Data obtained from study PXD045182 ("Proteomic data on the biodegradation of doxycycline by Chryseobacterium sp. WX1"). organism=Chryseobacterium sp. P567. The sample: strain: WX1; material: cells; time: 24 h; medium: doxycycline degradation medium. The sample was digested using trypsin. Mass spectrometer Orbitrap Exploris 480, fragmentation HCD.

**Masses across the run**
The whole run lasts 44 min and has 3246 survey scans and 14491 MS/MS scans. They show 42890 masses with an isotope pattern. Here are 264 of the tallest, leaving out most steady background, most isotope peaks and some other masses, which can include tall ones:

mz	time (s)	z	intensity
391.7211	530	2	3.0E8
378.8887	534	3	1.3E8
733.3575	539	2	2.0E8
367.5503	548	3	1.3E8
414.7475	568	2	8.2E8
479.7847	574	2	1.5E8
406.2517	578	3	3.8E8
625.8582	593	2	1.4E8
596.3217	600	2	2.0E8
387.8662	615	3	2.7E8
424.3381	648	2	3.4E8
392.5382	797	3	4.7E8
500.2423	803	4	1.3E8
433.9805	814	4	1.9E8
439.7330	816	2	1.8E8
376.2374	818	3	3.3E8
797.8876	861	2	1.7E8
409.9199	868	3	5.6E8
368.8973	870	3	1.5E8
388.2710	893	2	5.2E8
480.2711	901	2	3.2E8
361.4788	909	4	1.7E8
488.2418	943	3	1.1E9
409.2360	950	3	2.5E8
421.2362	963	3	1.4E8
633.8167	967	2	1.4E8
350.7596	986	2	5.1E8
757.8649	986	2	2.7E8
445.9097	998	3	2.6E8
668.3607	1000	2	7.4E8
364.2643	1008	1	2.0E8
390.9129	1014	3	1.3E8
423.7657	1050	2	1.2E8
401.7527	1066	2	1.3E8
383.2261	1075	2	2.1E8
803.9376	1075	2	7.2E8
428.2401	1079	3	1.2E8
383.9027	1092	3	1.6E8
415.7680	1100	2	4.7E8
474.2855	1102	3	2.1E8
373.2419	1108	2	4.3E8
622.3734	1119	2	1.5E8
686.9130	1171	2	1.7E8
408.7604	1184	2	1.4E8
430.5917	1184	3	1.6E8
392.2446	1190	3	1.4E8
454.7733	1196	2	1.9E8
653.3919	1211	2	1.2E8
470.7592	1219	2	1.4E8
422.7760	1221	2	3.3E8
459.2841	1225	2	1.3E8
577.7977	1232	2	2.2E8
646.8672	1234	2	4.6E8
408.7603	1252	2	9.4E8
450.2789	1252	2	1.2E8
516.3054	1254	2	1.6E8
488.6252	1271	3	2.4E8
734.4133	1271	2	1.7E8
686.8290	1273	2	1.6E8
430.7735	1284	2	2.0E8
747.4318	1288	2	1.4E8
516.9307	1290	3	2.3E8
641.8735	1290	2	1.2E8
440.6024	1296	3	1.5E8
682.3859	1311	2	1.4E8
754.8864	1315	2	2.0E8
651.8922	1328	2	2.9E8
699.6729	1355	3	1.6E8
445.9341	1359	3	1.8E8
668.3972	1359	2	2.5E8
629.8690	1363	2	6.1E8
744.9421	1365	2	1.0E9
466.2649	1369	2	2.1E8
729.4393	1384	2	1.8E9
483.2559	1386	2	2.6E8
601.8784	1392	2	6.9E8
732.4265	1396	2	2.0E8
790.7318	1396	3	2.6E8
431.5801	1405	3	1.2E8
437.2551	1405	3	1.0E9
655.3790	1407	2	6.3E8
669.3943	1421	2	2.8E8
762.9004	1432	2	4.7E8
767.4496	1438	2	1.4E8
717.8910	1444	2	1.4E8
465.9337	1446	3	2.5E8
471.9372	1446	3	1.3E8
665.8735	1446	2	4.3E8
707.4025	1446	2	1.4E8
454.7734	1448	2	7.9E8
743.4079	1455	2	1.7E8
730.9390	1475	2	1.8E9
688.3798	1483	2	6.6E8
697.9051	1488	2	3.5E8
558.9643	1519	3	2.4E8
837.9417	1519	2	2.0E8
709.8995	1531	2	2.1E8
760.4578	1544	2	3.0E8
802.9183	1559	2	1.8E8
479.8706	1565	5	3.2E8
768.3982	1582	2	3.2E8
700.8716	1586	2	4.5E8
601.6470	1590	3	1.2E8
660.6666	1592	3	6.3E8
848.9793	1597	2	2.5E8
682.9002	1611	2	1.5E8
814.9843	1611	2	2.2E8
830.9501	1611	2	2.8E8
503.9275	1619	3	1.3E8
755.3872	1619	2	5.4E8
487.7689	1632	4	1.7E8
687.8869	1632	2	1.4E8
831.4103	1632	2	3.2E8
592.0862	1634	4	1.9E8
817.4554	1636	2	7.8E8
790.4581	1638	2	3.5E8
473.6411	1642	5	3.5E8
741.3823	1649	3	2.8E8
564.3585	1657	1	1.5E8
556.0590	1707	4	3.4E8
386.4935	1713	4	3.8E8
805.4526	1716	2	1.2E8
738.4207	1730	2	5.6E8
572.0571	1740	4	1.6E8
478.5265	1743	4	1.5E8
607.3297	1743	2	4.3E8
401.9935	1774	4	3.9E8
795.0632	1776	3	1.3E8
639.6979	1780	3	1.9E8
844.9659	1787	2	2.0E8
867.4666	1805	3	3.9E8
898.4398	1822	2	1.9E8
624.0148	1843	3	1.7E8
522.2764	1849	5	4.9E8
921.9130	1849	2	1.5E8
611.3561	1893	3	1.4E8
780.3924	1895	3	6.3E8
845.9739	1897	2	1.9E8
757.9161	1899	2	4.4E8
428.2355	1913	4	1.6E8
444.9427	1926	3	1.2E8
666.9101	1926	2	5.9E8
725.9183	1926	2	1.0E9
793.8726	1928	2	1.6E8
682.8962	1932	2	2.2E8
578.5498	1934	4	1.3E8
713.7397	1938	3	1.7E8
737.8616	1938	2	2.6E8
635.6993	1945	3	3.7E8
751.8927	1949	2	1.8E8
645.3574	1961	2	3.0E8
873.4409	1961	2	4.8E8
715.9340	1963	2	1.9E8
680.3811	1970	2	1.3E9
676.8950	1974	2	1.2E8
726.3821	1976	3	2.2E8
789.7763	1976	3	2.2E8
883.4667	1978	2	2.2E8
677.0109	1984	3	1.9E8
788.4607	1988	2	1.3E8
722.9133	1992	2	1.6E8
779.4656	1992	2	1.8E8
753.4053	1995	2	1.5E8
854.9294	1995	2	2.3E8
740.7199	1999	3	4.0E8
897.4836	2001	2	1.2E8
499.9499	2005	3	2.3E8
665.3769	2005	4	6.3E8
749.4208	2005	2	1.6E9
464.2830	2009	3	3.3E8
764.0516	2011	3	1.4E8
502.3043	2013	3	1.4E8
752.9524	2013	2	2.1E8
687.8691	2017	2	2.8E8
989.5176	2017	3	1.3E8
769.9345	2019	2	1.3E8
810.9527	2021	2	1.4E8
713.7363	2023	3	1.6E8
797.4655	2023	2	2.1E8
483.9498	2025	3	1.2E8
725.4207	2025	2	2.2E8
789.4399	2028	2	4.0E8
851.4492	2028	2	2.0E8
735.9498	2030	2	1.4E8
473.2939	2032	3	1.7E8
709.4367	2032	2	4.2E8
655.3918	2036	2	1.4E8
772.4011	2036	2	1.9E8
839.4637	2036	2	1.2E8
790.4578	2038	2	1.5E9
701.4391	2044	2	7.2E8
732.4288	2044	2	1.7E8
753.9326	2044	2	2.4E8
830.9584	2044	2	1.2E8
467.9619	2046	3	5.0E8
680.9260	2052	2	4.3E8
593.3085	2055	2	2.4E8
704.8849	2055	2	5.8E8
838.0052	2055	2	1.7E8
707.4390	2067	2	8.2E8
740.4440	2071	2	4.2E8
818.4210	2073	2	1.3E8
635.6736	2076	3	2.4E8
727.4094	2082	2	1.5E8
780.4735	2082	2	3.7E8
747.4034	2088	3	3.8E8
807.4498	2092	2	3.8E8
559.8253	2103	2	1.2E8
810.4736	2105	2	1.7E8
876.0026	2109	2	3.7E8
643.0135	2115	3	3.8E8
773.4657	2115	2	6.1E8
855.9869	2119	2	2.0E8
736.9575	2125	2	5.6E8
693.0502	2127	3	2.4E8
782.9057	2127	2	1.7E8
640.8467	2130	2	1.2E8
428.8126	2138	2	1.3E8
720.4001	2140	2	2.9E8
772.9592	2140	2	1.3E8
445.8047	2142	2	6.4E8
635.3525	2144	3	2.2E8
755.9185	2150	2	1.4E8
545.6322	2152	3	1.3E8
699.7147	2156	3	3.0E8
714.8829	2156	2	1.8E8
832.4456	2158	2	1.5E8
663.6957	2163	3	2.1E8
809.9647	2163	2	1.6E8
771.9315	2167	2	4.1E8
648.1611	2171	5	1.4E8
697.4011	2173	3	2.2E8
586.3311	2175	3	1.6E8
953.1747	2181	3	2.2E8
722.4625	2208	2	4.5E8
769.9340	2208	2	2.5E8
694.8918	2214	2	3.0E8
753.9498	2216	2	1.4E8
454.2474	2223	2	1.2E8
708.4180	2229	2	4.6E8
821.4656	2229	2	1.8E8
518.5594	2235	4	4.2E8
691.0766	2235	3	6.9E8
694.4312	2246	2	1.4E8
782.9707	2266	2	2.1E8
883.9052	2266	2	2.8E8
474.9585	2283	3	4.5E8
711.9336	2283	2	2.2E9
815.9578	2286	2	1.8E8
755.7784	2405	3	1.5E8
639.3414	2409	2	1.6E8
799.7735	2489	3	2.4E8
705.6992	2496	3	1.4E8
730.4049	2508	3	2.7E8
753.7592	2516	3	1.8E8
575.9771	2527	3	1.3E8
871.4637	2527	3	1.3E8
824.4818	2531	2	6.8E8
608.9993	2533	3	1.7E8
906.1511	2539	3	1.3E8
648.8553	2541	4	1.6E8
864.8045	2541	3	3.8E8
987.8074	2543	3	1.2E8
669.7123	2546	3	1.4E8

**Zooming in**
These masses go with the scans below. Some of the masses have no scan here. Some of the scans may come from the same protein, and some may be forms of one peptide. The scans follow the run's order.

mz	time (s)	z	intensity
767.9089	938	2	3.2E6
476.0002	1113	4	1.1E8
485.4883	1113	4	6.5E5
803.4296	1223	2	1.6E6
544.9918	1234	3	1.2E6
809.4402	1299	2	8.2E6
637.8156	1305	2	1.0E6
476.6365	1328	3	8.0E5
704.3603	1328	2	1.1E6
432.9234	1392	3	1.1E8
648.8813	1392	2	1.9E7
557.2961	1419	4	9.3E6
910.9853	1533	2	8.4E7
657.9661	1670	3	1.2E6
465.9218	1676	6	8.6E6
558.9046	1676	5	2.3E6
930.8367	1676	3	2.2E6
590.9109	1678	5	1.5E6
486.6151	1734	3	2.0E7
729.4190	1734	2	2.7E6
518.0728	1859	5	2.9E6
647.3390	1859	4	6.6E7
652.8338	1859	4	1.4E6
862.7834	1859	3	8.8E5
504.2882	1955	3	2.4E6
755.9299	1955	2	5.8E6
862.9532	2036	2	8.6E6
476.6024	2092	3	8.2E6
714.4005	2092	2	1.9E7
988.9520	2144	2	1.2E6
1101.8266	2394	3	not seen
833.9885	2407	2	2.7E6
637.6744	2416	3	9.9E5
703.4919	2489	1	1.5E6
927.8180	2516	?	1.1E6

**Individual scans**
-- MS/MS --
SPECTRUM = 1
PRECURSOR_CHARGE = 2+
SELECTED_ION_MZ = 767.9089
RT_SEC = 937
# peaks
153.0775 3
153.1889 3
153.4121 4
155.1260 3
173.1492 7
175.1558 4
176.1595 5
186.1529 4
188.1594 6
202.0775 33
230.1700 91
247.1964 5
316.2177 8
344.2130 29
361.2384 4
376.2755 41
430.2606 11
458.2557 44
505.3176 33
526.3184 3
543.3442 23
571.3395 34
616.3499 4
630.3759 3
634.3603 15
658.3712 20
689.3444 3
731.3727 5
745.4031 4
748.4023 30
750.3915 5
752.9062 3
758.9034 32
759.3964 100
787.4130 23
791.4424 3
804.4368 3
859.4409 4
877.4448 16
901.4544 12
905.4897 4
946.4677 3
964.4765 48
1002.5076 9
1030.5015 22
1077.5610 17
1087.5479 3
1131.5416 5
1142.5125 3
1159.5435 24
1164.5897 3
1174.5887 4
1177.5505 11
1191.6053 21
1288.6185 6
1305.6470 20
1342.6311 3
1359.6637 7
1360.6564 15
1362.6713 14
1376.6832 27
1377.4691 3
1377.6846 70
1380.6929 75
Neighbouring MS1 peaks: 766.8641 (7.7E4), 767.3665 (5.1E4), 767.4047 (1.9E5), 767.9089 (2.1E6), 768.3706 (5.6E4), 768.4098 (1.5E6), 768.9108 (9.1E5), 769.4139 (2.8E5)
Putative peptide: [+229.1629]-NNLSENEEK[+229.1629]
How sure: secure, 99%
What each peak is: {"376.2755": "y1", "505.3176": "y2", "634.3603": "y3", "748.4023": "y4", "877.4448": "y5", "964.4765": "y6", "1077.5610": "y7", "1191.6053": "y8", "344.2130": "b1", "458.2557": "b2", "571.3395": "b3", "658.3712": "b4", "787.4130": "b5", "901.4544": "b6", "1030.5015": "b7", "1159.5435": "b8", "616.3499": "y3-H2O", "731.3727": "y4-NH3", "859.4409": "y5-H2O", "946.4677": "y6-H2O", "1142.5125": "b8-NH3", "316.2177": "a1", "430.2606": "a2", "543.3442": "a3", "630.3759": "a4", "1002.5076": "a7", "1131.5416": "a8", "758.9034": "precursor-H2O++", "759.3964": "precursor-NH3++", "230.1700": "cleaved tag"}

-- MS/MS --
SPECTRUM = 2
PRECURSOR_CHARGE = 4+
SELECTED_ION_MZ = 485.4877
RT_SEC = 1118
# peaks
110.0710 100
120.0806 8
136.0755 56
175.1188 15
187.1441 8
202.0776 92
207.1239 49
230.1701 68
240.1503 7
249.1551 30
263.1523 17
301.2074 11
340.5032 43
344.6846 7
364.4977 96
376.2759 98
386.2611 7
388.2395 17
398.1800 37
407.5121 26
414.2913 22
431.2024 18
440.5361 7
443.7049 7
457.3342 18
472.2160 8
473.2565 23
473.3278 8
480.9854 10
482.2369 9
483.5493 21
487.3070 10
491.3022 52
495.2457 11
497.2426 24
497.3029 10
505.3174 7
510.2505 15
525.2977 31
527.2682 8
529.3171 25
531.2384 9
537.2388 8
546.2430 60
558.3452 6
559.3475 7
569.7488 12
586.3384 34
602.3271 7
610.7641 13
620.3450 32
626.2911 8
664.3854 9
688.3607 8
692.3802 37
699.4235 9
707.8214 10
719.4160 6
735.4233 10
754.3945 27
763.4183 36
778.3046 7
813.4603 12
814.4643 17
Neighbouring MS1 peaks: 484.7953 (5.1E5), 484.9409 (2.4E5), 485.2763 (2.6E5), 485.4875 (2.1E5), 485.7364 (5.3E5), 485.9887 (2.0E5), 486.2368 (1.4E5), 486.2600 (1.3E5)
Putative peptide: [+229.1629]-ASHYIHDEVEDK[+229.1629] + a calcium ion in place of two protons (+37.947 Da) (site open)
How sure: probable, 90%
What each peak is: {"376.2759": "y1", "491.3022": "y2", "620.3450": "y3", "719.4160": "y4", "443.7049": "y5++", "569.7488": "y7++", "626.2911": "y8++", "707.8214": "y9++", "472.2160": "y9+++", "301.2074": "b1", "388.2395": "b2", "525.2977": "b3", "263.1523": "b3++", "688.3607": "b4", "344.6846": "b4++", "527.2682": "b7++", "610.7641": "b8++", "407.5121": "b8+++", "440.5361": "b9+++", "483.5493": "b10+++", "497.3029": "a3", "480.9854": "precursor-H2O++++", "110.0710": "imm H", "136.0755": "imm Y", "230.1701": "cleaved tag"}

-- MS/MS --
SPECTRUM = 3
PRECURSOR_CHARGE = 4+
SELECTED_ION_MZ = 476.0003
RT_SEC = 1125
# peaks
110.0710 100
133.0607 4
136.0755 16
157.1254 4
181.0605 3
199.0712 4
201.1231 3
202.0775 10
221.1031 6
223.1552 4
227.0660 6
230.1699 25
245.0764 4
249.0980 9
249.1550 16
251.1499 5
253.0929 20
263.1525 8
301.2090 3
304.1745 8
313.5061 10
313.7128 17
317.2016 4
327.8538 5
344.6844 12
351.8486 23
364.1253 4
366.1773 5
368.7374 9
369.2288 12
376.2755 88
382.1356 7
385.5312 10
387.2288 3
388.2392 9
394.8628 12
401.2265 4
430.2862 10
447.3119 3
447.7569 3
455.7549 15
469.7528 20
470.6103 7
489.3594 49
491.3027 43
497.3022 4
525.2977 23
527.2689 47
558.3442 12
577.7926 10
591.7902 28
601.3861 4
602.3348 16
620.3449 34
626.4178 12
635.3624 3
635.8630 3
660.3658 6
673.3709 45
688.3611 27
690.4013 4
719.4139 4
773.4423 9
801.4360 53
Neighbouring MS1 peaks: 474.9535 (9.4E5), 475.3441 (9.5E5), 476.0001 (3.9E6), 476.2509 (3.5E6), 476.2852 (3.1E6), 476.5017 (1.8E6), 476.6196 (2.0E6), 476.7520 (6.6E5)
Relative to scan 2, the neutral mass is about 37.95 Da lighter. The peaks in common include scan 2's b3++, b4, b4++, b7++, y1, y2, y3 and y4. Shifted by that mass, divided by the ion's charge: scan 2's b8++ to 591.7902, b8+++ to 394.8628.
Putative peptide: [+229.1629]-ASHYIHDEVEDK[+229.1629]
How sure: secure, 99%
What each peak is: {"376.2755": "y1", "491.3027": "y2", "620.3449": "y3", "719.4139": "y4", "301.2090": "b1", "388.2392": "b2", "525.2977": "b3", "263.1525": "b3++", "688.3611": "b4", "344.6844": "b4++", "401.2265": "b5++", "469.7528": "b6++", "313.5061": "b6+++", "527.2689": "b7++", "351.8486": "b7+++", "591.7902": "b8++", "394.8628": "b8+++", "602.3348": "y3-H2O", "497.3022": "a3", "660.3658": "a4", "223.1552": "int. IH-CO", "227.0660": "int. DE-H2O", "245.0764": "int. DE", "251.1499": "int. IH", "253.0929": "int. HD", "364.1253": "int. HDE-H2O", "366.1773": "int. IHD", "382.1356": "int. HDE", "110.0710": "imm H", "136.0755": "imm Y", "230.1699": "cleaved tag"}

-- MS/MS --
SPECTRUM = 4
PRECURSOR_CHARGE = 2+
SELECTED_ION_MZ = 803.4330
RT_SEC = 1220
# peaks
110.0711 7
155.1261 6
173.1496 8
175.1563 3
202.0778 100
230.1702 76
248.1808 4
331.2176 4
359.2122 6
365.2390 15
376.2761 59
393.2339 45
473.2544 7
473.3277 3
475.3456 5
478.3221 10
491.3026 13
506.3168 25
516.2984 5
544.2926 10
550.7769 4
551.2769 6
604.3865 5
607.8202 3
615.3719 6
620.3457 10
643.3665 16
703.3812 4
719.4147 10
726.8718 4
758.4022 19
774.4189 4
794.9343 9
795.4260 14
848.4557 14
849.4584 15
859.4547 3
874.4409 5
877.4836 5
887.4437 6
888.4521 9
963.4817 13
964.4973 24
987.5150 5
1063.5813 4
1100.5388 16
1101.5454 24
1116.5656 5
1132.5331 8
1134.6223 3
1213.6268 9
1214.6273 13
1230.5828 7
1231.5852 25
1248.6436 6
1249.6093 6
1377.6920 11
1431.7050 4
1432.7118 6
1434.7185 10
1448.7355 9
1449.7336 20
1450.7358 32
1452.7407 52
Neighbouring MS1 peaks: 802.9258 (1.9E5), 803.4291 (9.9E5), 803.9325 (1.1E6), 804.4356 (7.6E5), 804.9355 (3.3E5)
Against scan 3, the neutral mass is about 295.12 Da lighter. Shared peaks include that scan's y1, y2, y3 and y4. Shifted by that mass: that scan's b4 to 393.2339 (b1 here).
Putative peptide: [+229.1629]-YIHDEVEDK[+229.1629]
How sure: secure, 99%
What each peak is: {"376.2761": "y1", "491.3026": "y2", "620.3457": "y3", "719.4147": "y4", "848.4557": "y5", "963.4817": "y6", "1100.5388": "y7", "550.7769": "y7++", "1213.6268": "y8", "393.2339": "b1", "506.3168": "b2", "758.4022": "b4", "887.4437": "b5", "1230.5828": "b8", "365.2390": "a1", "478.3221": "a2", "859.4547": "a5", "110.0711": "imm H", "230.1702": "cleaved tag", "849.4584": "y5 isotope"}

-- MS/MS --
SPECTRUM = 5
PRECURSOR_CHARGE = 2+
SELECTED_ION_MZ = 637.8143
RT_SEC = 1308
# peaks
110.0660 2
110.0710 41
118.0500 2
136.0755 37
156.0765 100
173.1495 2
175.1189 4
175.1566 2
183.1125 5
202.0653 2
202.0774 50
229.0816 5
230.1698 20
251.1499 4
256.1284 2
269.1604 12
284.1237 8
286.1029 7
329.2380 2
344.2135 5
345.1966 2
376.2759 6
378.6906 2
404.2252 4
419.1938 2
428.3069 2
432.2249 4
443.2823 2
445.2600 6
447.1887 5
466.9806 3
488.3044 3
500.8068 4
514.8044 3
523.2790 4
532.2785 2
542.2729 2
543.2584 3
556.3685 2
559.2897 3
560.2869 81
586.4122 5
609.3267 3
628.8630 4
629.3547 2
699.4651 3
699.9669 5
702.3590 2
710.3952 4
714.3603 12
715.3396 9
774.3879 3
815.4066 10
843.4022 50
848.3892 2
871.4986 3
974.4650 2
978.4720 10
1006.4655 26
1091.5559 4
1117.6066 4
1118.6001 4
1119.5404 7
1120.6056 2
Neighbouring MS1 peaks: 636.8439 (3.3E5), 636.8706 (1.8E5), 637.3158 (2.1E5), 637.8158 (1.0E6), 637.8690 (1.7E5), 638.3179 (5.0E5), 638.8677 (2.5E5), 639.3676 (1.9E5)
Putative peptide: [+229.1629]-NTDPGEYLH
How sure: secure, 99%
What each peak is: {"156.0765": "y1", "269.1604": "y2", "432.2249": "y3", "715.3396": "y6", "344.2135": "b1", "445.2600": "b2", "560.2869": "b3", "714.3603": "b5", "843.4022": "b6", "1006.4655": "b7", "1119.5404": "b8", "251.1499": "y2-H2O", "542.2729": "b3-H2O", "543.2584": "b3-NH3", "815.4066": "a6", "978.4720": "a7", "1091.5559": "a8", "284.1237": "int. PGE", "447.1887": "int. PGEY", "110.0710": "imm H", "136.0755": "imm Y", "230.1698": "cleaved tag"}

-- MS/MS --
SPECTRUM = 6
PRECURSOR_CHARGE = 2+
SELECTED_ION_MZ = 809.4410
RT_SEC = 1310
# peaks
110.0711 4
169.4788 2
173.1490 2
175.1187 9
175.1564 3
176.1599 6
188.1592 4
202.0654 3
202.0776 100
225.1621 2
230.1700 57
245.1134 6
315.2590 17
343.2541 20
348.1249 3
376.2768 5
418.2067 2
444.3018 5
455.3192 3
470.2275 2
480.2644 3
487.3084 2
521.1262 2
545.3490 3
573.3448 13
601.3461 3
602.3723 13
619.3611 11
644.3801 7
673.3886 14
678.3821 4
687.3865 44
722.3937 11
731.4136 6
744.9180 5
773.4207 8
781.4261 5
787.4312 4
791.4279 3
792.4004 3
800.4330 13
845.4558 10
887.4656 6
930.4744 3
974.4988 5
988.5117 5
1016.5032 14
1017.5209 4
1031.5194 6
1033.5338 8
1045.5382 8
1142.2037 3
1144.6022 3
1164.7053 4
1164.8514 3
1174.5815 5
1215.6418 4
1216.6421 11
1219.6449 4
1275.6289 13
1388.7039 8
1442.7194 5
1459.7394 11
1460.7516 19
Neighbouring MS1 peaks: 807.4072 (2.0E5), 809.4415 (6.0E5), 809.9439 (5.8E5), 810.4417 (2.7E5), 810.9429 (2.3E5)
Putative peptide: [+229.1629]-ITEAENEK[+229.1629]PE
How sure: secure, 99%
What each peak is: {"245.1134": "y2", "602.3723": "y3", "731.4136": "y4", "845.4558": "y5", "974.4988": "y6", "1045.5382": "y7", "1174.5815": "y8", "1275.6289": "y9", "343.2541": "b1", "444.3018": "b2", "573.3448": "b3", "644.3801": "b4", "773.4207": "b5", "887.4656": "b6", "1016.5032": "b7", "687.3865": "b8++", "678.3821": "b8-H2O++", "315.2590": "a1", "545.3490": "a3", "988.5117": "a7", "800.4330": "precursor-H2O++", "601.3461": "int. NEK[+229.1629]", "230.1700": "cleaved tag"}

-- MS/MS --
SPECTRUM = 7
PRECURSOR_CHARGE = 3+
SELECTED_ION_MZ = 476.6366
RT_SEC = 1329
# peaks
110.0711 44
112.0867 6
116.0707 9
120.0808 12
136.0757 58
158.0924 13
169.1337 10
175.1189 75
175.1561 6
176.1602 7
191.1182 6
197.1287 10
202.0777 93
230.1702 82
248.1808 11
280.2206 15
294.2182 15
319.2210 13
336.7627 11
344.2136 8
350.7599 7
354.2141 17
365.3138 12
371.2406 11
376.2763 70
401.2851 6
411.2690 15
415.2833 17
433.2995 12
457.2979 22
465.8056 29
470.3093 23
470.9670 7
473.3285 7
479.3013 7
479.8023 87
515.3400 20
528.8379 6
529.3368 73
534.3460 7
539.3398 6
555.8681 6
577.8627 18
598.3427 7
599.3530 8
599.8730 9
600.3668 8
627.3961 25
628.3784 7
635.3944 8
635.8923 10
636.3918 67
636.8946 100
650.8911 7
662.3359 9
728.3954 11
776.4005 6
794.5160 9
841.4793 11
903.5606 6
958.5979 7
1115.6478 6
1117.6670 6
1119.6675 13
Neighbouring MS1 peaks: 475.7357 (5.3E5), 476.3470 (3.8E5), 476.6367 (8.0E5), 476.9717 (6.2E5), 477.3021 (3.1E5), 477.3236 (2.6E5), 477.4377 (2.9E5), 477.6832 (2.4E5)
Putative peptide: [+229.1629]-K[+229.1629]IEEVPVR
How sure: secure, 99%
What each peak is: {"175.1189": "y1", "371.2406": "y3", "470.3093": "y4", "599.3530": "y5", "728.3954": "y6", "841.4793": "y7", "294.2182": "b1++", "350.7599": "b2++", "415.2833": "b3++", "958.5979": "b4", "479.8023": "b4++", "529.3368": "b5++", "577.8627": "b6++", "627.3961": "b7++", "158.0924": "y1-NH3", "354.2141": "y3-NH3", "470.9670": "precursor-NH3+++", "112.0867": "imm R-NH3", "230.1702": "cleaved tag"}

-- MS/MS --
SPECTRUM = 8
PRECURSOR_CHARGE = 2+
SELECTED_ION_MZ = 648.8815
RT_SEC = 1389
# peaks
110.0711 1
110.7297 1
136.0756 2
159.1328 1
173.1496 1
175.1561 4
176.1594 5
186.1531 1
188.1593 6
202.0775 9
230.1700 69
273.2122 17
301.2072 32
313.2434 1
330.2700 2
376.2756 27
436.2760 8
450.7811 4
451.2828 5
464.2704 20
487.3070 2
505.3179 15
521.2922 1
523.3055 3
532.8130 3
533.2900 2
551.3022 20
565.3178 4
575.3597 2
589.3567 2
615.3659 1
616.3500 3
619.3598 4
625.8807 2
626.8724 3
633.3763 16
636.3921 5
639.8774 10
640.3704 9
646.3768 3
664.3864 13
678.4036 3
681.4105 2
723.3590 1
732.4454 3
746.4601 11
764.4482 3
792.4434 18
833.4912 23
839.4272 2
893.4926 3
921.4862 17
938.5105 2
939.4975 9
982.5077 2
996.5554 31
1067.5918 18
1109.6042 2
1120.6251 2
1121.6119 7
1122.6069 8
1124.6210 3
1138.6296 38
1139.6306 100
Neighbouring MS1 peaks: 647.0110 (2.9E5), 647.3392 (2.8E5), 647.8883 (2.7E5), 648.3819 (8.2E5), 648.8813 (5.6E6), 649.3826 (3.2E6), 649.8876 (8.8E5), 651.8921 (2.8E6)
Putative peptide: [+229.1629]-AYSLQEK[+229.1629]
How sure: secure, 99%
What each peak is: {"376.2756": "y1", "505.3179": "y2", "633.3763": "y3", "746.4601": "y4", "833.4912": "y5", "996.5554": "y6", "301.2072": "b1", "464.2704": "b2", "551.3022": "b3", "664.3864": "b4", "792.4434": "b5", "921.4862": "b6", "487.3070": "y2-H2O", "615.3659": "y3-H2O", "616.3500": "y3-NH3", "533.2900": "b3-H2O", "646.3768": "b4-H2O", "273.2122": "a1", "436.2760": "a2", "523.3055": "a3", "636.3921": "a4", "764.4482": "a5", "893.4926": "a6", "639.8774": "precursor-H2O++", "640.3704": "precursor-NH3++", "136.0756": "imm Y", "230.1700": "cleaved tag"}

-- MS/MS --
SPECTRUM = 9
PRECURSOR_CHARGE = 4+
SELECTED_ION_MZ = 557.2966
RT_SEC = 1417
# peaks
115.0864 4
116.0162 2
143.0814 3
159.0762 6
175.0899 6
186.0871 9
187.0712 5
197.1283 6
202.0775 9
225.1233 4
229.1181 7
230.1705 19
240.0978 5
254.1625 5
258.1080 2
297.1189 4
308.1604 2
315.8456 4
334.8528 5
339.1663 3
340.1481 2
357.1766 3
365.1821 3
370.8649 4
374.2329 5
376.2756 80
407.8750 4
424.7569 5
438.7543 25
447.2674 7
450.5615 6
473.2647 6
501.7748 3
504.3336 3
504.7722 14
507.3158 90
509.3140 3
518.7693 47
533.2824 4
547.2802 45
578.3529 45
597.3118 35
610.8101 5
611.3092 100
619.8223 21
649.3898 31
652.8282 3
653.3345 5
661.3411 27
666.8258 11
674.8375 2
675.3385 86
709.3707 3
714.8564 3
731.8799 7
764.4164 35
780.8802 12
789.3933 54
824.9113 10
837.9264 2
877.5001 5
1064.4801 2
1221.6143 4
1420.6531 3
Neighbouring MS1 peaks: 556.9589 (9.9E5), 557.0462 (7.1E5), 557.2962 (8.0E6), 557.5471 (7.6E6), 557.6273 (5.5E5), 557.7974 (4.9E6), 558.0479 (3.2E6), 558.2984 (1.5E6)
Putative peptide: [+229.1629]-K[+229.1629]C[+57.0215]EC[+57.0215]GQQLDAAMK[+229.1629]
How sure: secure, 99%
What each peak is: {"376.2756": "y1", "507.3158": "y2", "254.1625": "y2++", "578.3529": "y3", "649.3898": "y4", "764.4164": "y5", "877.5001": "y6", "374.2329": "b2++", "438.7543": "b3++", "518.7693": "b4++", "547.2802": "b5++", "1221.6143": "b6", "611.3092": "b6++", "675.3385": "b7++", "731.8799": "b8++", "789.3933": "b9++", "824.9113": "b10++", "666.8258": "b7-NH3++", "780.8802": "b9-NH3++", "115.0864": "int. AA-CO", "143.0814": "int. AA", "159.0762": "int. DA-CO", "186.0871": "int. GQ", "187.0712": "int. DA", "229.1181": "int. LD", "258.1080": "int. DAA", "357.1766": "int. QLD", "230.1705": "cleaved tag"}

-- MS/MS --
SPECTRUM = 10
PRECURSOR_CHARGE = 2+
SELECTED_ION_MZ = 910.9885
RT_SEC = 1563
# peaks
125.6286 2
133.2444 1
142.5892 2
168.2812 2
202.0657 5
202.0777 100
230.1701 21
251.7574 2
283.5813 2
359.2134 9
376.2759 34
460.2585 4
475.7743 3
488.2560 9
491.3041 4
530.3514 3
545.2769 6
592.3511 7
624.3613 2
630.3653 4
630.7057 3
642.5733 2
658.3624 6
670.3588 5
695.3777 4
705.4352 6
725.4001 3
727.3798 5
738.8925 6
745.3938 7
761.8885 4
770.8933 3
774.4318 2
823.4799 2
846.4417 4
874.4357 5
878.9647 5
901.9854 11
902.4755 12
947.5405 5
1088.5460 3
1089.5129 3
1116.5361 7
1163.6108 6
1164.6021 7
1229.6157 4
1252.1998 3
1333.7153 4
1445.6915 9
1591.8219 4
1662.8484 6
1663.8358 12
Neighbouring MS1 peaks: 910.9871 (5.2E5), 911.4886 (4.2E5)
Putative peptide: [+229.1629]-EEGLSENQLTDK[+229.1629]
How sure: secure, 99%
What each peak is: {"376.2759": "y1", "491.3041": "y2", "592.3511": "y3", "705.4352": "y4", "947.5405": "y6", "1163.6108": "y8", "1333.7153": "y10", "359.2134": "b1", "488.2560": "b2", "545.2769": "b3", "658.3624": "b4", "745.3938": "b5", "874.4357": "b6", "1116.5361": "b8", "1229.6157": "b9", "1445.6915": "b11", "727.3798": "b5-H2O", "460.2585": "a2", "630.3653": "a4", "846.4417": "a6", "1088.5460": "a8", "901.9854": "precursor-H2O++", "902.4755": "precursor-NH3++", "230.1701": "cleaved tag"}

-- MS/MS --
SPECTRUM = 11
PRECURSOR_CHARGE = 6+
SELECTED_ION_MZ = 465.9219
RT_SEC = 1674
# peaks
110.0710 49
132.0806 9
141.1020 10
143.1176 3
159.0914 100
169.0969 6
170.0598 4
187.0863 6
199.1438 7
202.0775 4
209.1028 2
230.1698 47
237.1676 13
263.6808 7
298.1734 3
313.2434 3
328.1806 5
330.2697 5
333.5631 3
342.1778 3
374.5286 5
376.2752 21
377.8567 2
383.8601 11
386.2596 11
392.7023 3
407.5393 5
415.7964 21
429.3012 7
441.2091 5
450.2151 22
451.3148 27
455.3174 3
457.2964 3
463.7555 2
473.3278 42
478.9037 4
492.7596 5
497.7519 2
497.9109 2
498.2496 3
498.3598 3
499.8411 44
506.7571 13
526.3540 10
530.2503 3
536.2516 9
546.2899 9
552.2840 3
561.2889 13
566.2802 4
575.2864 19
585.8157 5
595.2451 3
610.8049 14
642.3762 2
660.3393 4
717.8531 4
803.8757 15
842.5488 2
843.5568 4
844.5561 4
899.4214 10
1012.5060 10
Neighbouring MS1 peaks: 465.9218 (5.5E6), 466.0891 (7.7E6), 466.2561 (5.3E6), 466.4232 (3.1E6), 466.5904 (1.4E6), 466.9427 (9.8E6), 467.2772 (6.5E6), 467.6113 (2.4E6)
Putative peptide: [+229.1629]-GVC[+57.0215]HTDLHAVDGDWPAK[+229.1629]PK[+229.1629]
How sure: secure, 99%
What each peak is: {"376.2752": "y1", "473.3278": "y2", "237.1676": "y2++", "415.7964": "y3++", "451.3148": "y4++", "499.8411": "y5++", "333.5631": "y5+++", "386.2596": "b2", "546.2899": "b3", "342.1778": "b4++", "392.7023": "b5++", "899.4214": "b6", "450.2151": "b6++", "1012.5060": "b7", "506.7571": "b7++", "575.2864": "b8++", "383.8601": "b8+++", "610.8049": "b9++", "407.5393": "b9+++", "660.3393": "b10++", "717.8531": "b11++", "478.9037": "b11+++", "497.9109": "b12+++", "803.8757": "b13++", "536.2516": "b13+++", "455.3174": "y2-H2O", "441.2091": "b6-H2O++", "497.7519": "b7-H2O++", "566.2802": "b8-H2O++", "141.1020": "int. PA-CO", "169.0969": "int. PA", "209.1028": "int. HA", "429.3012": "int. AK[+229.1629]", "526.3540": "int. PAK[+229.1629]", "110.0710": "imm H", "159.0914": "imm W", "230.1698": "cleaved tag", "498.2496": "b12+++ isotope"}

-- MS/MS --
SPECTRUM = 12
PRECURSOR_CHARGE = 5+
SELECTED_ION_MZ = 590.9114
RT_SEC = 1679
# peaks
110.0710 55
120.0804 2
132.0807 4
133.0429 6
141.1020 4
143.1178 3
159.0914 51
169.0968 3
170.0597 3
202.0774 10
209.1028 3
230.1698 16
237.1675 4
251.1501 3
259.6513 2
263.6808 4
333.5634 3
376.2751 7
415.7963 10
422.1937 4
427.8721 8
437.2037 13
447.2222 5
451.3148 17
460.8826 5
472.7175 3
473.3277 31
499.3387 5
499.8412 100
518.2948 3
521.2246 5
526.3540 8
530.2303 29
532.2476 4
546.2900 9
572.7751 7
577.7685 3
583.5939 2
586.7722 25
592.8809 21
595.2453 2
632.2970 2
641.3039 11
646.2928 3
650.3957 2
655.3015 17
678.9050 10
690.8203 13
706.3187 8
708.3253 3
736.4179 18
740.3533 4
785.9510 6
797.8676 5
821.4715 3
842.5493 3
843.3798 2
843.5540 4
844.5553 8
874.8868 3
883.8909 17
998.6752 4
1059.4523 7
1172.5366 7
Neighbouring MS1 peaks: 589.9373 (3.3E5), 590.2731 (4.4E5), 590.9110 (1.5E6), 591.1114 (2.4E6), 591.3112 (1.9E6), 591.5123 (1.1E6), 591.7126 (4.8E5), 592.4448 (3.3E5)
Relative to scan 11, the neutral mass is about 160.03 Da heavier. The peaks in common include scan 11's y1, y2, y2++, y3++, y4++, y5++ and y5+++. Moved by the same mass, divided by the ion's charge: scan 11's b2 to 546.2900 (b3 here), b3 to 706.3187 (b4 here), b4++ to 422.1937 (b5++ here), b5++ to 472.7175 (b6++ here), b6 to 1059.4523 (b7 here).
Putative peptide: [+229.1629]-C[+57.0215]GVC[+57.0215]HTDLHAVDGDWPAK[+229.1629]PK[+229.1629]
How sure: secure, 99%
What each peak is: {"376.2751": "y1", "473.3277": "y2", "237.1675": "y2++", "415.7963": "y3++", "451.3148": "y4++", "998.6752": "y5", "499.8412": "y5++", "333.5634": "y5+++", "592.8809": "y6++", "650.3957": "y7++", "678.9050": "y8++", "736.4179": "y9++", "785.9510": "y10++", "821.4715": "y11++", "447.2222": "b2", "546.2900": "b3", "706.3187": "b4", "843.3798": "b5", "422.1937": "b5++", "472.7175": "b6++", "1059.4523": "b7", "530.2303": "b7++", "1172.5366": "b8", "586.7722": "b8++", "655.3015": "b9++", "437.2037": "b9+++", "690.8203": "b10++", "460.8826": "b10+++", "740.3533": "b11++", "797.8676": "b12++", "532.2476": "b12+++", "883.8909": "b14++", "521.2246": "b7-H2O++", "577.7685": "b8-H2O++", "646.2928": "b9-H2O++", "874.8868": "b14-H2O++", "518.2948": "a3", "141.1020": "int. PA-CO", "169.0968": "int. PA", "209.1028": "int. HA", "251.1501": "int. LH", "526.3540": "int. PAK[+229.1629]", "110.0710": "imm H", "133.0429": "imm C(cam)", "159.0914": "imm W", "230.1698": "cleaved tag"}

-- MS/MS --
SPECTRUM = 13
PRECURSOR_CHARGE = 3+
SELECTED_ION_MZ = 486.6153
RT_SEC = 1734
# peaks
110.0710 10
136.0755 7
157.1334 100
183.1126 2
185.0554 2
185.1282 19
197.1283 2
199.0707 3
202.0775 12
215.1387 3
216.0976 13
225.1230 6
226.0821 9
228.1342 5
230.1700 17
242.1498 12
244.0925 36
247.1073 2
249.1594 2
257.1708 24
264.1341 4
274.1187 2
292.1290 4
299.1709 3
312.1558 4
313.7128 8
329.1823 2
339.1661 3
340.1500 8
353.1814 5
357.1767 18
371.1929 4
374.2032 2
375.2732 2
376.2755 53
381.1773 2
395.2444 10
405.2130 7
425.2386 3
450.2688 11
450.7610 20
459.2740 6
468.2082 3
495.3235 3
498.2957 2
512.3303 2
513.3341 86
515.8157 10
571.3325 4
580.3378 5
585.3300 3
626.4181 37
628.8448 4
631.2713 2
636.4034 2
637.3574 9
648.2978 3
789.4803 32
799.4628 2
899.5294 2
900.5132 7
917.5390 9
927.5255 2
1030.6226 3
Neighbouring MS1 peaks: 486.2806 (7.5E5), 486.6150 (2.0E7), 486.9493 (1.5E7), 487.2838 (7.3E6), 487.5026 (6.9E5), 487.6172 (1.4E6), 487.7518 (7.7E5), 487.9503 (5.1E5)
Putative peptide: ALNELQYLHK[+229.1629]
How sure: secure, 99%
What each peak is: {"376.2755": "y1", "513.3341": "y2", "257.1708": "y2++", "626.4181": "y3", "313.7128": "y3++", "789.4803": "y4", "395.2444": "y4++", "917.5390": "y5", "459.2740": "y5++", "1030.6226": "y6", "515.8157": "y6++", "580.3378": "y7++", "637.3574": "y8++", "425.2386": "y8+++", "185.1282": "b2", "299.1709": "b3", "495.3235": "y2-H2O", "900.5132": "y5-NH3", "450.7610": "y5-NH3++", "571.3325": "y7-H2O++", "628.8448": "y8-NH3++", "157.1334": "a2", "216.0976": "int. NE-CO", "226.0821": "int. NE-H2O", "228.1342": "int. LN", "242.1498": "int. LQ", "244.0925": "int. NE", "264.1341": "int. QY-CO", "292.1290": "int. QY", "339.1661": "int. LNE-H2O", "353.1814": "int. ELQ-H2O", "357.1767": "int. LNE", "371.1929": "int. ELQ", "405.2130": "int. LQY", "110.0710": "imm H", "136.0755": "imm Y", "230.1700": "cleaved tag"}

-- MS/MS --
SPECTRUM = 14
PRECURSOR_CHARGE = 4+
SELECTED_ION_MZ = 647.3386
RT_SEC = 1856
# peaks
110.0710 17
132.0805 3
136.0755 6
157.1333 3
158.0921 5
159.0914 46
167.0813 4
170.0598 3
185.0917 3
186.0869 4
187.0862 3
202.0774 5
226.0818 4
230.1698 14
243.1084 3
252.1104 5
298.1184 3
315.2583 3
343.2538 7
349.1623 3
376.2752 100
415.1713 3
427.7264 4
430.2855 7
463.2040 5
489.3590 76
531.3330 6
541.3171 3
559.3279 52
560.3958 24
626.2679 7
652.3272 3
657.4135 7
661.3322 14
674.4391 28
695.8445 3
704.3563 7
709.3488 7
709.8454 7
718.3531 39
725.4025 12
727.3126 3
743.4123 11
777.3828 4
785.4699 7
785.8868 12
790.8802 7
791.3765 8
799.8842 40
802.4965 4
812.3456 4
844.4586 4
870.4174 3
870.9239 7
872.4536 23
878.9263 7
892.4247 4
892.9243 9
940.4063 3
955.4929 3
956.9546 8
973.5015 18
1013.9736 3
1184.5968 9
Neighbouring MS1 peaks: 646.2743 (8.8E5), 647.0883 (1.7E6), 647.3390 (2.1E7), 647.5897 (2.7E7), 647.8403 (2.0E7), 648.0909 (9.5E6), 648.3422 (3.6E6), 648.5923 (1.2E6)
Putative peptide: [+229.1629]-LSEPSETPNHNYWQNAIK[+229.1629]
How sure: secure, 99%
What each peak is: {"376.2752": "y1", "489.3590": "y2", "560.3958": "y3", "674.4391": "y4", "802.4965": "y5", "343.2538": "b1", "430.2855": "b2", "559.3279": "b3", "743.4123": "b5", "872.4536": "b6", "973.5015": "b7", "1184.5968": "b9", "661.3322": "b10++", "718.3531": "b11++", "799.8842": "b12++", "892.9243": "b13++", "956.9546": "b14++", "1013.9736": "b15++", "657.4135": "y4-NH3", "785.4699": "y5-NH3", "541.3171": "b3-H2O", "725.4025": "b5-H2O", "955.4929": "b7-H2O", "652.3272": "b10-H2O++", "709.3488": "b11-H2O++", "709.8454": "b11-NH3++", "790.8802": "b12-H2O++", "791.3765": "b12-NH3++", "315.2583": "a1", "531.3330": "a3", "844.4586": "a6", "158.0921": "int. NA-CO", "167.0813": "int. PS-H2O", "185.0917": "int. PS", "186.0869": "int. NA", "243.1084": "int. QN", "252.1104": "int. NH", "349.1623": "int. PNH", "415.1713": "int. HNY", "463.2040": "int. PNHN", "626.2679": "int. PNHNY", "812.3456": "int. PNHNYW", "110.0710": "imm H", "136.0755": "imm Y", "159.0914": "imm W", "230.1698": "cleaved tag"}

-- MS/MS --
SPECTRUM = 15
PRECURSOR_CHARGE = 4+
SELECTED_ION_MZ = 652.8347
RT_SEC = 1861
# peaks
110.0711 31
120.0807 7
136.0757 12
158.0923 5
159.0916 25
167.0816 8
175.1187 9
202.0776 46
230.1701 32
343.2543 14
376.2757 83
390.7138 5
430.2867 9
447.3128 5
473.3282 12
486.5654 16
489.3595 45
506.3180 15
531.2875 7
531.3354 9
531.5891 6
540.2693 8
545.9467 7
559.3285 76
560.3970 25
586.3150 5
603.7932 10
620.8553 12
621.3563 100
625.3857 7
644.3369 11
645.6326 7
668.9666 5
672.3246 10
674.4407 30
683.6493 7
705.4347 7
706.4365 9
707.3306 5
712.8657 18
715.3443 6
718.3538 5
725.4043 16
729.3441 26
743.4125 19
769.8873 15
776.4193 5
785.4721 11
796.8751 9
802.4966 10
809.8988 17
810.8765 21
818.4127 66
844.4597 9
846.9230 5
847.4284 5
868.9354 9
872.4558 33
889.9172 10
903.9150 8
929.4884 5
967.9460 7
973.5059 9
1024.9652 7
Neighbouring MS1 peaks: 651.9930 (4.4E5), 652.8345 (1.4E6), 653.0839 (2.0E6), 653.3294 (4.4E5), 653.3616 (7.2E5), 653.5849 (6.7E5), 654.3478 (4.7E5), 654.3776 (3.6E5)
Putative peptide: no confident match

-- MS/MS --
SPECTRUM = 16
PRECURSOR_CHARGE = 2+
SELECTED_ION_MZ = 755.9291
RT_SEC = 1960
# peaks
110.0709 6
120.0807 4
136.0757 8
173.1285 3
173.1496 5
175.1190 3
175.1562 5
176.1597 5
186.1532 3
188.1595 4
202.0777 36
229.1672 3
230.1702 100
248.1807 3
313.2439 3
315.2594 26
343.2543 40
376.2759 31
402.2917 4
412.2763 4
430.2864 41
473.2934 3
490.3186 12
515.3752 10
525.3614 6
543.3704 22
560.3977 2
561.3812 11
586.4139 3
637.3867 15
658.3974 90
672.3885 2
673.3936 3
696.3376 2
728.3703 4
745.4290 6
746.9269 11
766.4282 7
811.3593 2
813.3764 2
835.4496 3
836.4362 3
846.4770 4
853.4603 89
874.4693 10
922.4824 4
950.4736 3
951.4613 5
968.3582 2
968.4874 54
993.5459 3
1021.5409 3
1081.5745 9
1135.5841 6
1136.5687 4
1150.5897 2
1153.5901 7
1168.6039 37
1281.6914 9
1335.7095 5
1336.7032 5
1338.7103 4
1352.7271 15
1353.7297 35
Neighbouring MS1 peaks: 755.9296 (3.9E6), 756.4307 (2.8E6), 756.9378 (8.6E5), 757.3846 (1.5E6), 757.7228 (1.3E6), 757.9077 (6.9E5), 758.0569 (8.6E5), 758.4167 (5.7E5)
Putative peptide: [+229.1629]-ISIN[+0.9840]SEFNK[+229.1629]
How sure: secure, 99%
What each peak is: {"376.2759": "y1", "490.3186": "y2", "637.3867": "y3", "766.4282": "y4", "853.4603": "y5", "968.4874": "y6", "1081.5745": "y7", "1168.6039": "y8", "343.2543": "b1", "430.2864": "b2", "543.3704": "b3", "658.3974": "b4", "745.4290": "b5", "874.4693": "b6", "1021.5409": "b7", "1135.5841": "b8", "473.2934": "y2-NH3", "835.4496": "y5-H2O", "836.4362": "y5-NH3", "950.4736": "y6-H2O", "951.4613": "y6-NH3", "1150.5897": "y8-H2O", "412.2763": "b2-H2O", "525.3614": "b3-H2O", "315.2594": "a1", "402.2917": "a2", "515.3752": "a3", "846.4770": "a6", "993.5459": "a7", "746.9269": "precursor-H2O++", "120.0807": "imm F", "230.1702": "cleaved tag"}

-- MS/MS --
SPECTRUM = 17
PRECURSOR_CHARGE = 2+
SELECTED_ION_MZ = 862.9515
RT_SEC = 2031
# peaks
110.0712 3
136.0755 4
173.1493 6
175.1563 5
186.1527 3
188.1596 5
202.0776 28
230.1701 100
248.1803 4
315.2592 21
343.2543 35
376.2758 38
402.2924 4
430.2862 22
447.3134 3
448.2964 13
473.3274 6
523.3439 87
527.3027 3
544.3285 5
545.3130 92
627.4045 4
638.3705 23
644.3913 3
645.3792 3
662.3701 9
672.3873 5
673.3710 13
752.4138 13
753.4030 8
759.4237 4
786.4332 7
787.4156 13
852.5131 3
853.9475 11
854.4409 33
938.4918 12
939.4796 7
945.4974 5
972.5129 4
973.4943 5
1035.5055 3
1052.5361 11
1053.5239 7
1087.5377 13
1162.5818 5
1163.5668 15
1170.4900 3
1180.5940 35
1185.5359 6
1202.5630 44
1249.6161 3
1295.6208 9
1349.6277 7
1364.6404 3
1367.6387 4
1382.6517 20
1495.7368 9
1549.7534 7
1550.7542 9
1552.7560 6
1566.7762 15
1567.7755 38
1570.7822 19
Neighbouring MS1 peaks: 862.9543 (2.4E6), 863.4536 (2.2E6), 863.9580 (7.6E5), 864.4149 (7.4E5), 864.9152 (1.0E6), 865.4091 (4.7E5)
Putative peptide: [+229.1629]-LSN[+0.9840]QNWNDFK[+229.1629]
How sure: secure, 99%
What each peak is: {"376.2758": "y1", "523.3439": "y2", "638.3705": "y3", "752.4138": "y4", "938.4918": "y5", "1052.5361": "y6", "1180.5940": "y7", "1295.6208": "y8", "1382.6517": "y9", "343.2543": "b1", "430.2862": "b2", "545.3130": "b3", "673.3710": "b4", "787.4156": "b5", "973.4943": "b6", "1087.5377": "b7", "1202.5630": "b8", "1349.6277": "b9", "1035.5055": "y6-NH3", "1162.5818": "y7-H2O", "1163.5668": "y7-NH3", "1364.6404": "y9-H2O", "527.3027": "b3-H2O", "1185.5359": "b8-NH3", "315.2592": "a1", "402.2924": "a2", "645.3792": "a4", "759.4237": "a5", "945.4974": "a6", "853.9475": "precursor-H2O++", "854.4409": "precursor-NH3++", "230.1701": "cleaved tag"}

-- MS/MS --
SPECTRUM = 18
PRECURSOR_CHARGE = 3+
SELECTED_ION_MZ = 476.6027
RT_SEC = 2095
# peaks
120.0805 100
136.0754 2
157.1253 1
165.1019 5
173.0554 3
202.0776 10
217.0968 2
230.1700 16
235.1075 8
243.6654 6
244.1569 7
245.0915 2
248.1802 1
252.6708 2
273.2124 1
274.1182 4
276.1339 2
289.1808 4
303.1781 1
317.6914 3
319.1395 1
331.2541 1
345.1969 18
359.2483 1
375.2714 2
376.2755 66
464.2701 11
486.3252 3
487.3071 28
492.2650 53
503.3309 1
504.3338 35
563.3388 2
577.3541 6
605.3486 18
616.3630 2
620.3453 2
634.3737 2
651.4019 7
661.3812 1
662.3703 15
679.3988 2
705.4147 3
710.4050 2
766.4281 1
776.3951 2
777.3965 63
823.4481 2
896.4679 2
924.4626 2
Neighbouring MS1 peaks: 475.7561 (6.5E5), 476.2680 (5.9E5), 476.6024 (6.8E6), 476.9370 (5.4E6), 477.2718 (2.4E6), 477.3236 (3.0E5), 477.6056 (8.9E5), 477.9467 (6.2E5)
Putative peptide: [+229.1629]-DFIGDFQK[+229.1629]
How sure: secure, 99%
What each peak is: {"376.2755": "y1", "504.3338": "y2", "252.6708": "y2++", "651.4019": "y3", "766.4281": "y4", "823.4481": "y5", "345.1969": "b1", "492.2650": "b2", "605.3486": "b3", "662.3703": "b4", "777.3965": "b5", "924.4626": "b6", "359.2483": "y1-NH3", "486.3252": "y2-H2O", "487.3071": "y2-NH3", "244.1569": "y2-NH3++", "634.3737": "y3-NH3", "317.6914": "y3-NH3++", "464.2701": "a2", "577.3541": "a3", "896.4679": "a6", "173.0554": "int. GD", "276.1339": "int. FQ", "120.0805": "imm F", "230.1700": "cleaved tag"}

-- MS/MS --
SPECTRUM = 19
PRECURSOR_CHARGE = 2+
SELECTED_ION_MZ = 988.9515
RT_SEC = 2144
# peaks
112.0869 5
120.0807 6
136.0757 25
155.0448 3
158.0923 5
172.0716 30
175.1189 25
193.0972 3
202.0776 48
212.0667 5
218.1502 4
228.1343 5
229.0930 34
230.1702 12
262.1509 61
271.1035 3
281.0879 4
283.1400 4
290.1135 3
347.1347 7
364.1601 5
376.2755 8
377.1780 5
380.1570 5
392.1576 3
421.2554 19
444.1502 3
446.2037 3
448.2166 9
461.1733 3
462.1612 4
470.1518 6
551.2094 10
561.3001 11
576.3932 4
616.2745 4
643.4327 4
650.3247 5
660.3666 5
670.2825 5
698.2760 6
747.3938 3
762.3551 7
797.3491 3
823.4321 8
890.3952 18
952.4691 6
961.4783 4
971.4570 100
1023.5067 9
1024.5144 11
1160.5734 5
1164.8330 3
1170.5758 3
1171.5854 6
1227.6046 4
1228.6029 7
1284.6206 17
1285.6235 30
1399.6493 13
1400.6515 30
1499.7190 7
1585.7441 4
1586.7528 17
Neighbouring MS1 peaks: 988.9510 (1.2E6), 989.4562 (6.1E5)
Putative peptide: NGGYSVDGGFAEYVIADSR
How sure: secure, 99%
What each peak is: {"175.1189": "y1", "262.1509": "y2", "377.1780": "y3", "448.2166": "y4", "561.3001": "y5", "660.3666": "y6", "823.4321": "y7", "952.4691": "y8", "1023.5067": "y9", "1170.5758": "y10", "1227.6046": "y11", "1284.6206": "y12", "1399.6493": "y13", "1585.7441": "y15", "172.0716": "b2", "229.0930": "b3", "392.1576": "b4", "158.0923": "y1-NH3", "155.0448": "b2-NH3", "212.0667": "b3-NH3", "461.1733": "b5-H2O", "462.1612": "b5-NH3", "364.1601": "a4", "112.0869": "imm R-NH3", "120.0807": "imm F", "136.0757": "imm Y", "1024.5144": "y9 isotope"}

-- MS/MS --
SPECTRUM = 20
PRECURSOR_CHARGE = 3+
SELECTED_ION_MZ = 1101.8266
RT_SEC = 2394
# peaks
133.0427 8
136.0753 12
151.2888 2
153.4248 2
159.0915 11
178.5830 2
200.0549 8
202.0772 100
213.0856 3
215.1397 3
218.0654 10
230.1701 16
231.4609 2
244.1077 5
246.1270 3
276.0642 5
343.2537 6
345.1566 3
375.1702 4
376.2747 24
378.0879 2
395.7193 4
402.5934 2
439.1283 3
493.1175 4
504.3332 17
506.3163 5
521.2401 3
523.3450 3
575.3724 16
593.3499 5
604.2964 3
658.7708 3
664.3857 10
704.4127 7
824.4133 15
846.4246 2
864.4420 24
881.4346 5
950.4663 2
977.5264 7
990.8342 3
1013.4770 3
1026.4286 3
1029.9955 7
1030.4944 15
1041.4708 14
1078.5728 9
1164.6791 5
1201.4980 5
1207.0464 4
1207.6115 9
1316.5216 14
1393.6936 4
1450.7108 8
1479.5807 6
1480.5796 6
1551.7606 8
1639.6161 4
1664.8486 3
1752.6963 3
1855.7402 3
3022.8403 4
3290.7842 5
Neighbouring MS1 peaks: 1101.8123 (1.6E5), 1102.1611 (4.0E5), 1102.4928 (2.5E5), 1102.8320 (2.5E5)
Putative peptide: [+229.1629]-LYSAC[+57.0215]GC[+57.0215]C[+57.0215]DYC[+57.0215]ITGWETLC[+57.0215]EAQK[+229.1629]
How sure: secure, 99%
What each peak is: {"376.2747": "y1", "504.3332": "y2", "575.3724": "y3", "704.4127": "y4", "864.4420": "y5", "977.5264": "y6", "1078.5728": "y7", "1207.6115": "y8", "1393.6936": "y9", "1450.7108": "y10", "1551.7606": "y11", "1664.8486": "y12", "343.2537": "b1", "506.3163": "b2", "593.3499": "b3", "664.3857": "b4", "824.4133": "b5", "881.4346": "b6", "1041.4708": "b7", "1201.4980": "b8", "1316.5216": "b9", "1479.5807": "b10", "1639.6161": "b11", "1752.6963": "b12", "846.4246": "y5-H2O", "1013.4770": "a7", "215.1397": "int. IT", "244.1077": "int. GW", "276.0642": "int. C[+57.0215]D", "345.1566": "int. TGW", "375.1702": "int. C[+57.0215]IT", "378.0879": "int. C[+57.0215]GC[+57.0215]", "439.1283": "int. C[+57.0215]DY", "493.1175": "int. GC[+57.0215]C[+57.0215]D", "133.0427": "imm C(cam)", "136.0753": "imm Y", "159.0915": "imm W", "230.1701": "cleaved tag", "1480.5796": "b10 isotope"}

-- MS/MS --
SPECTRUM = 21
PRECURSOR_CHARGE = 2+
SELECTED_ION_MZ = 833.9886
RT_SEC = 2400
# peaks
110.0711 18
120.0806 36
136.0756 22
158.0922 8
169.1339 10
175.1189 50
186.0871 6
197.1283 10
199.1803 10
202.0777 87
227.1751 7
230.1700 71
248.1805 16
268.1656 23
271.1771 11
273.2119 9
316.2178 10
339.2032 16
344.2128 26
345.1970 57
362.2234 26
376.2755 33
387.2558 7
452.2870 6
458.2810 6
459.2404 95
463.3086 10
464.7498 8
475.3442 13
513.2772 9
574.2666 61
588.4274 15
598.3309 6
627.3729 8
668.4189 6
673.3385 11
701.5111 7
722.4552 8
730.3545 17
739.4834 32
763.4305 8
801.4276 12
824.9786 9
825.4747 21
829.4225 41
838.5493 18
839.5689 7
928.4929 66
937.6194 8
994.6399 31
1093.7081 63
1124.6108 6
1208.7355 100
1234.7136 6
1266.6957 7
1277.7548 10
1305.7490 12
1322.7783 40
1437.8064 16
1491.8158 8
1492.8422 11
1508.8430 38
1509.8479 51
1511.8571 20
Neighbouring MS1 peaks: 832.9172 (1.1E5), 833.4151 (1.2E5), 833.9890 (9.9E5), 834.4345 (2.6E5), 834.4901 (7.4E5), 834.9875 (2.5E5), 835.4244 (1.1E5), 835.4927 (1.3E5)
Putative peptide: [+229.1629]-N[+0.9840]NDVGVVPVAALIR
How sure: uncertain, 50%
Other possibilities: [+229.1629]-N[+0.9840]NDVGVVPVAALLR - uncertain, 50%
Mass alone cannot separate the I and L versions.
What each peak is under the best match: {"175.1189": "y1", "739.4834": "y7", "838.5493": "y8", "937.6194": "y9", "994.6399": "y10", "1093.7081": "y11", "1208.7355": "y12", "1322.7783": "y13", "345.1970": "b1", "459.2404": "b2", "574.2666": "b3", "673.3385": "b4", "730.3545": "b5", "829.4225": "b6", "928.4929": "b7", "1124.6108": "b9", "1266.6957": "b11", "158.0922": "y1-NH3", "271.1771": "y2-NH3", "722.4552": "y7-NH3", "1305.7490": "y13-NH3", "801.4276": "a6", "824.9786": "precursor-H2O++", "825.4747": "precursor-NH3++", "169.1339": "int. VP-CO", "197.1283": "int. VP", "199.1803": "int. LI-CO", "227.1751": "int. LI", "268.1656": "int. PVA", "339.2032": "int. PVAA", "452.2870": "int. PVAAL", "230.1700": "cleaved tag"}

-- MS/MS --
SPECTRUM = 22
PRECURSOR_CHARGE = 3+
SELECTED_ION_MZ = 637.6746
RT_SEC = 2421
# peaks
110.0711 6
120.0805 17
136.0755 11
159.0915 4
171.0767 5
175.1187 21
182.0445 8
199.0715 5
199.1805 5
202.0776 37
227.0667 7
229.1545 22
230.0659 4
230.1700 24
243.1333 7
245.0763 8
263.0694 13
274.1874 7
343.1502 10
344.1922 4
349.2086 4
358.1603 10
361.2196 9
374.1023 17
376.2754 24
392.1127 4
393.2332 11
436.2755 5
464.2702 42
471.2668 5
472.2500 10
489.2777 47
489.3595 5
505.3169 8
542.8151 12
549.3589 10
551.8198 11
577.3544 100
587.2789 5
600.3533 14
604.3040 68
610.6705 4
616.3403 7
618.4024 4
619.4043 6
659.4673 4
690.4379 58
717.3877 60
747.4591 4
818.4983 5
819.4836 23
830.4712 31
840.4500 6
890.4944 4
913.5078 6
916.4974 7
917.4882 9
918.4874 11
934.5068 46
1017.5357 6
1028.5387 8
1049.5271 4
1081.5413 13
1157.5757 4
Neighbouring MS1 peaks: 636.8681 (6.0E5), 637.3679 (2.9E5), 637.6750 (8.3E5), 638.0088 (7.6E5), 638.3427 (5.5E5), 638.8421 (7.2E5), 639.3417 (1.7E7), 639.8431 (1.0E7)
Putative peptide: [+229.1629]-YAILEDM[+15.9949]LLDQSVR
How sure: secure, 99%
What each peak is: {"175.1187": "y1", "274.1874": "y2", "361.2196": "y3", "489.2777": "y4", "604.3040": "y5", "717.3877": "y6", "830.4712": "y7", "393.2332": "b1", "464.2702": "b2", "577.3544": "b3", "690.4379": "b4", "819.4836": "b5", "934.5068": "b6", "1081.5413": "b7", "344.1922": "y3-NH3", "471.2668": "y4-H2O", "472.2500": "y4-NH3", "587.2789": "y5-NH3", "913.5078": "y8-CH4SO", "1028.5387": "y9-CH4SO", "1157.5757": "y10-CH4SO", "916.4974": "b6-H2O", "436.2755": "a2", "549.3589": "a3", "616.3403": "precursor-CH4SO+++", "227.0667": "int. ED-H2O", "243.1333": "int. LE", "245.0763": "int. ED", "263.0694": "int. DM[+15.9949]", "358.1603": "int. LED", "374.1023": "int. EDM[+15.9949]-H2O", "392.1127": "int. EDM[+15.9949]", "136.0755": "imm Y", "230.1700": "cleaved tag"}

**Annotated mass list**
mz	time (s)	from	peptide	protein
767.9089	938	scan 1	[+229.1629]-NNLSENEEK[+229.1629]	DUF349 domain-containing protein (A0A411DPI9)
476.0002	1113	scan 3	[+229.1629]-ASHYIHDEVEDK[+229.1629]	DUF349 domain-containing protein (A0A411DPI9)
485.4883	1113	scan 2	[+229.1629]-ASHYIHDEVEDK[+229.1629] with a calcium ion in place of two protons (+37.947 Da); the site is not settled	DUF349 domain-containing protein (A0A411DPI9)
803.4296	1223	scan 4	[+229.1629]-YIHDEVEDK[+229.1629]	DUF349 domain-containing protein (A0A411DPI9)
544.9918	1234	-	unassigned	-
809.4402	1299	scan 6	[+229.1629]-ITEAENEK[+229.1629]PE	Prolipoprotein diacylglyceryl transferase (A0A411DTT8)
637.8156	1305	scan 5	[+229.1629]-NTDPGEYLH	alcohol dehydrogenase (A0A0N0ITZ9)
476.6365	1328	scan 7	[+229.1629]-K[+229.1629]IEEVPVR	alcohol dehydrogenase (A0A0N0ITZ9)
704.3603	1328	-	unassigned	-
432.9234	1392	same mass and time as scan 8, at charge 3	[+229.1629]-AYSLQEK[+229.1629]	ribA
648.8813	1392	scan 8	[+229.1629]-AYSLQEK[+229.1629]	ribA
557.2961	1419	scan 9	[+229.1629]-K[+229.1629]C[+57.0215]EC[+57.0215]GQQLDAAMK[+229.1629]	ribA
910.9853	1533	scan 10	[+229.1629]-EEGLSENQLTDK[+229.1629]	DUF349 domain-containing protein (A0A411DPI9)
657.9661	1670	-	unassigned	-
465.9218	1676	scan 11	[+229.1629]-GVC[+57.0215]HTDLHAVDGDWPAK[+229.1629]PK[+229.1629]	alcohol dehydrogenase (A0A0N0ITZ9)
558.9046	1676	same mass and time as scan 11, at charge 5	[+229.1629]-GVC[+57.0215]HTDLHAVDGDWPAK[+229.1629]PK[+229.1629]	alcohol dehydrogenase (A0A0N0ITZ9)
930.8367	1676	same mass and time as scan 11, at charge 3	[+229.1629]-GVC[+57.0215]HTDLHAVDGDWPAK[+229.1629]PK[+229.1629]	alcohol dehydrogenase (A0A0N0ITZ9)
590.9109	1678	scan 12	[+229.1629]-C[+57.0215]GVC[+57.0215]HTDLHAVDGDWPAK[+229.1629]PK[+229.1629]	alcohol dehydrogenase (A0A0N0ITZ9)
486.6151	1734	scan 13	ALNELQYLHK[+229.1629]	DUF349 domain-containing protein (A0A411DPI9)
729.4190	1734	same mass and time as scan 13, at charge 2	ALNELQYLHK[+229.1629]	DUF349 domain-containing protein (A0A411DPI9)
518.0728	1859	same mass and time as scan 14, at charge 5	[+229.1629]-LSEPSETPNHNYWQNAIK[+229.1629]	DUF349 domain-containing protein (A0A411DPI9)
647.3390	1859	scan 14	[+229.1629]-LSEPSETPNHNYWQNAIK[+229.1629]	DUF349 domain-containing protein (A0A411DPI9)
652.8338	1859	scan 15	unassigned	-
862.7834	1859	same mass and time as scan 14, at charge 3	[+229.1629]-LSEPSETPNHNYWQNAIK[+229.1629]	DUF349 domain-containing protein (A0A411DPI9)
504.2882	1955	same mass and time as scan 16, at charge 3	[+229.1629]-ISIN[+0.9840]SEFNK[+229.1629]	DUF349 domain-containing protein (A0A411DPI9)
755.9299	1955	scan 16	[+229.1629]-ISIN[+0.9840]SEFNK[+229.1629]	DUF349 domain-containing protein (A0A411DPI9)
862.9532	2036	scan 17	[+229.1629]-LSN[+0.9840]QNWNDFK[+229.1629]	DUF349 domain-containing protein (A0A411DPI9)
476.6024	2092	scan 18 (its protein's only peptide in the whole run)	[+229.1629]-DFIGDFQK[+229.1629]	DUF4268 domain-containing protein (A0A411DLP9) (rests on one peptide)
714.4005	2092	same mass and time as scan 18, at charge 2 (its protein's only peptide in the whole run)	[+229.1629]-DFIGDFQK[+229.1629]	DUF4268 domain-containing protein (A0A411DLP9) (rests on one peptide)
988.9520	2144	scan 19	NGGYSVDGGFAEYVIADSR	alcohol dehydrogenase (A0A0N0ITZ9)
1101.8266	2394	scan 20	[+229.1629]-LYSAC[+57.0215]GC[+57.0215]C[+57.0215]DYC[+57.0215]ITGWETLC[+57.0215]EAQK[+229.1629]	alcohol dehydrogenase (A0A0N0ITZ9)
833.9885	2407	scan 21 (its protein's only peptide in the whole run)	[+229.1629]-N[+0.9840]NDVGVVPVAALIR (I or L uncertain)	Outer membrane protein beta-barrel domain-containing protein (A0AAD0YW30) (rests on one peptide)
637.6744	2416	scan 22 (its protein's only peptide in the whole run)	[+229.1629]-YAILEDM[+15.9949]LLDQSVR	GNAT family N-acetyltransferase (A0A411DN58) (rests on one peptide)
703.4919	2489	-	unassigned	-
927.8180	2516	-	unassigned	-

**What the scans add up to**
- Scans 1, 2, 3, 4, 10, 13, 14, 16 and 17: 8 peptides of DUF349 domain-containing protein (EU348_14245, A0A411DPI9, Chryseobacterium indologenes). These scans cover residues 5-13, 81-92, 242-251, 311-328, 347-356, 499-507 and 525-536 of its 599 residues.
- Scans 5, 7, 11, 12, 19 and 20: 6 peptides of alcohol dehydrogenase (AOB46_21300, A0A0N0ITZ9, Chryseobacterium indologenes). These scans cover residues 19-26, 40-59, 92-133 and 221-229 of its 344 residues.
- Scans 8 and 9: 2 peptides of GTP cyclohydrolase-2 (ribA, A0A411DSF4, Chryseobacterium indologenes). These scans cover residues 64-76 and 103-109 of its 198 residues.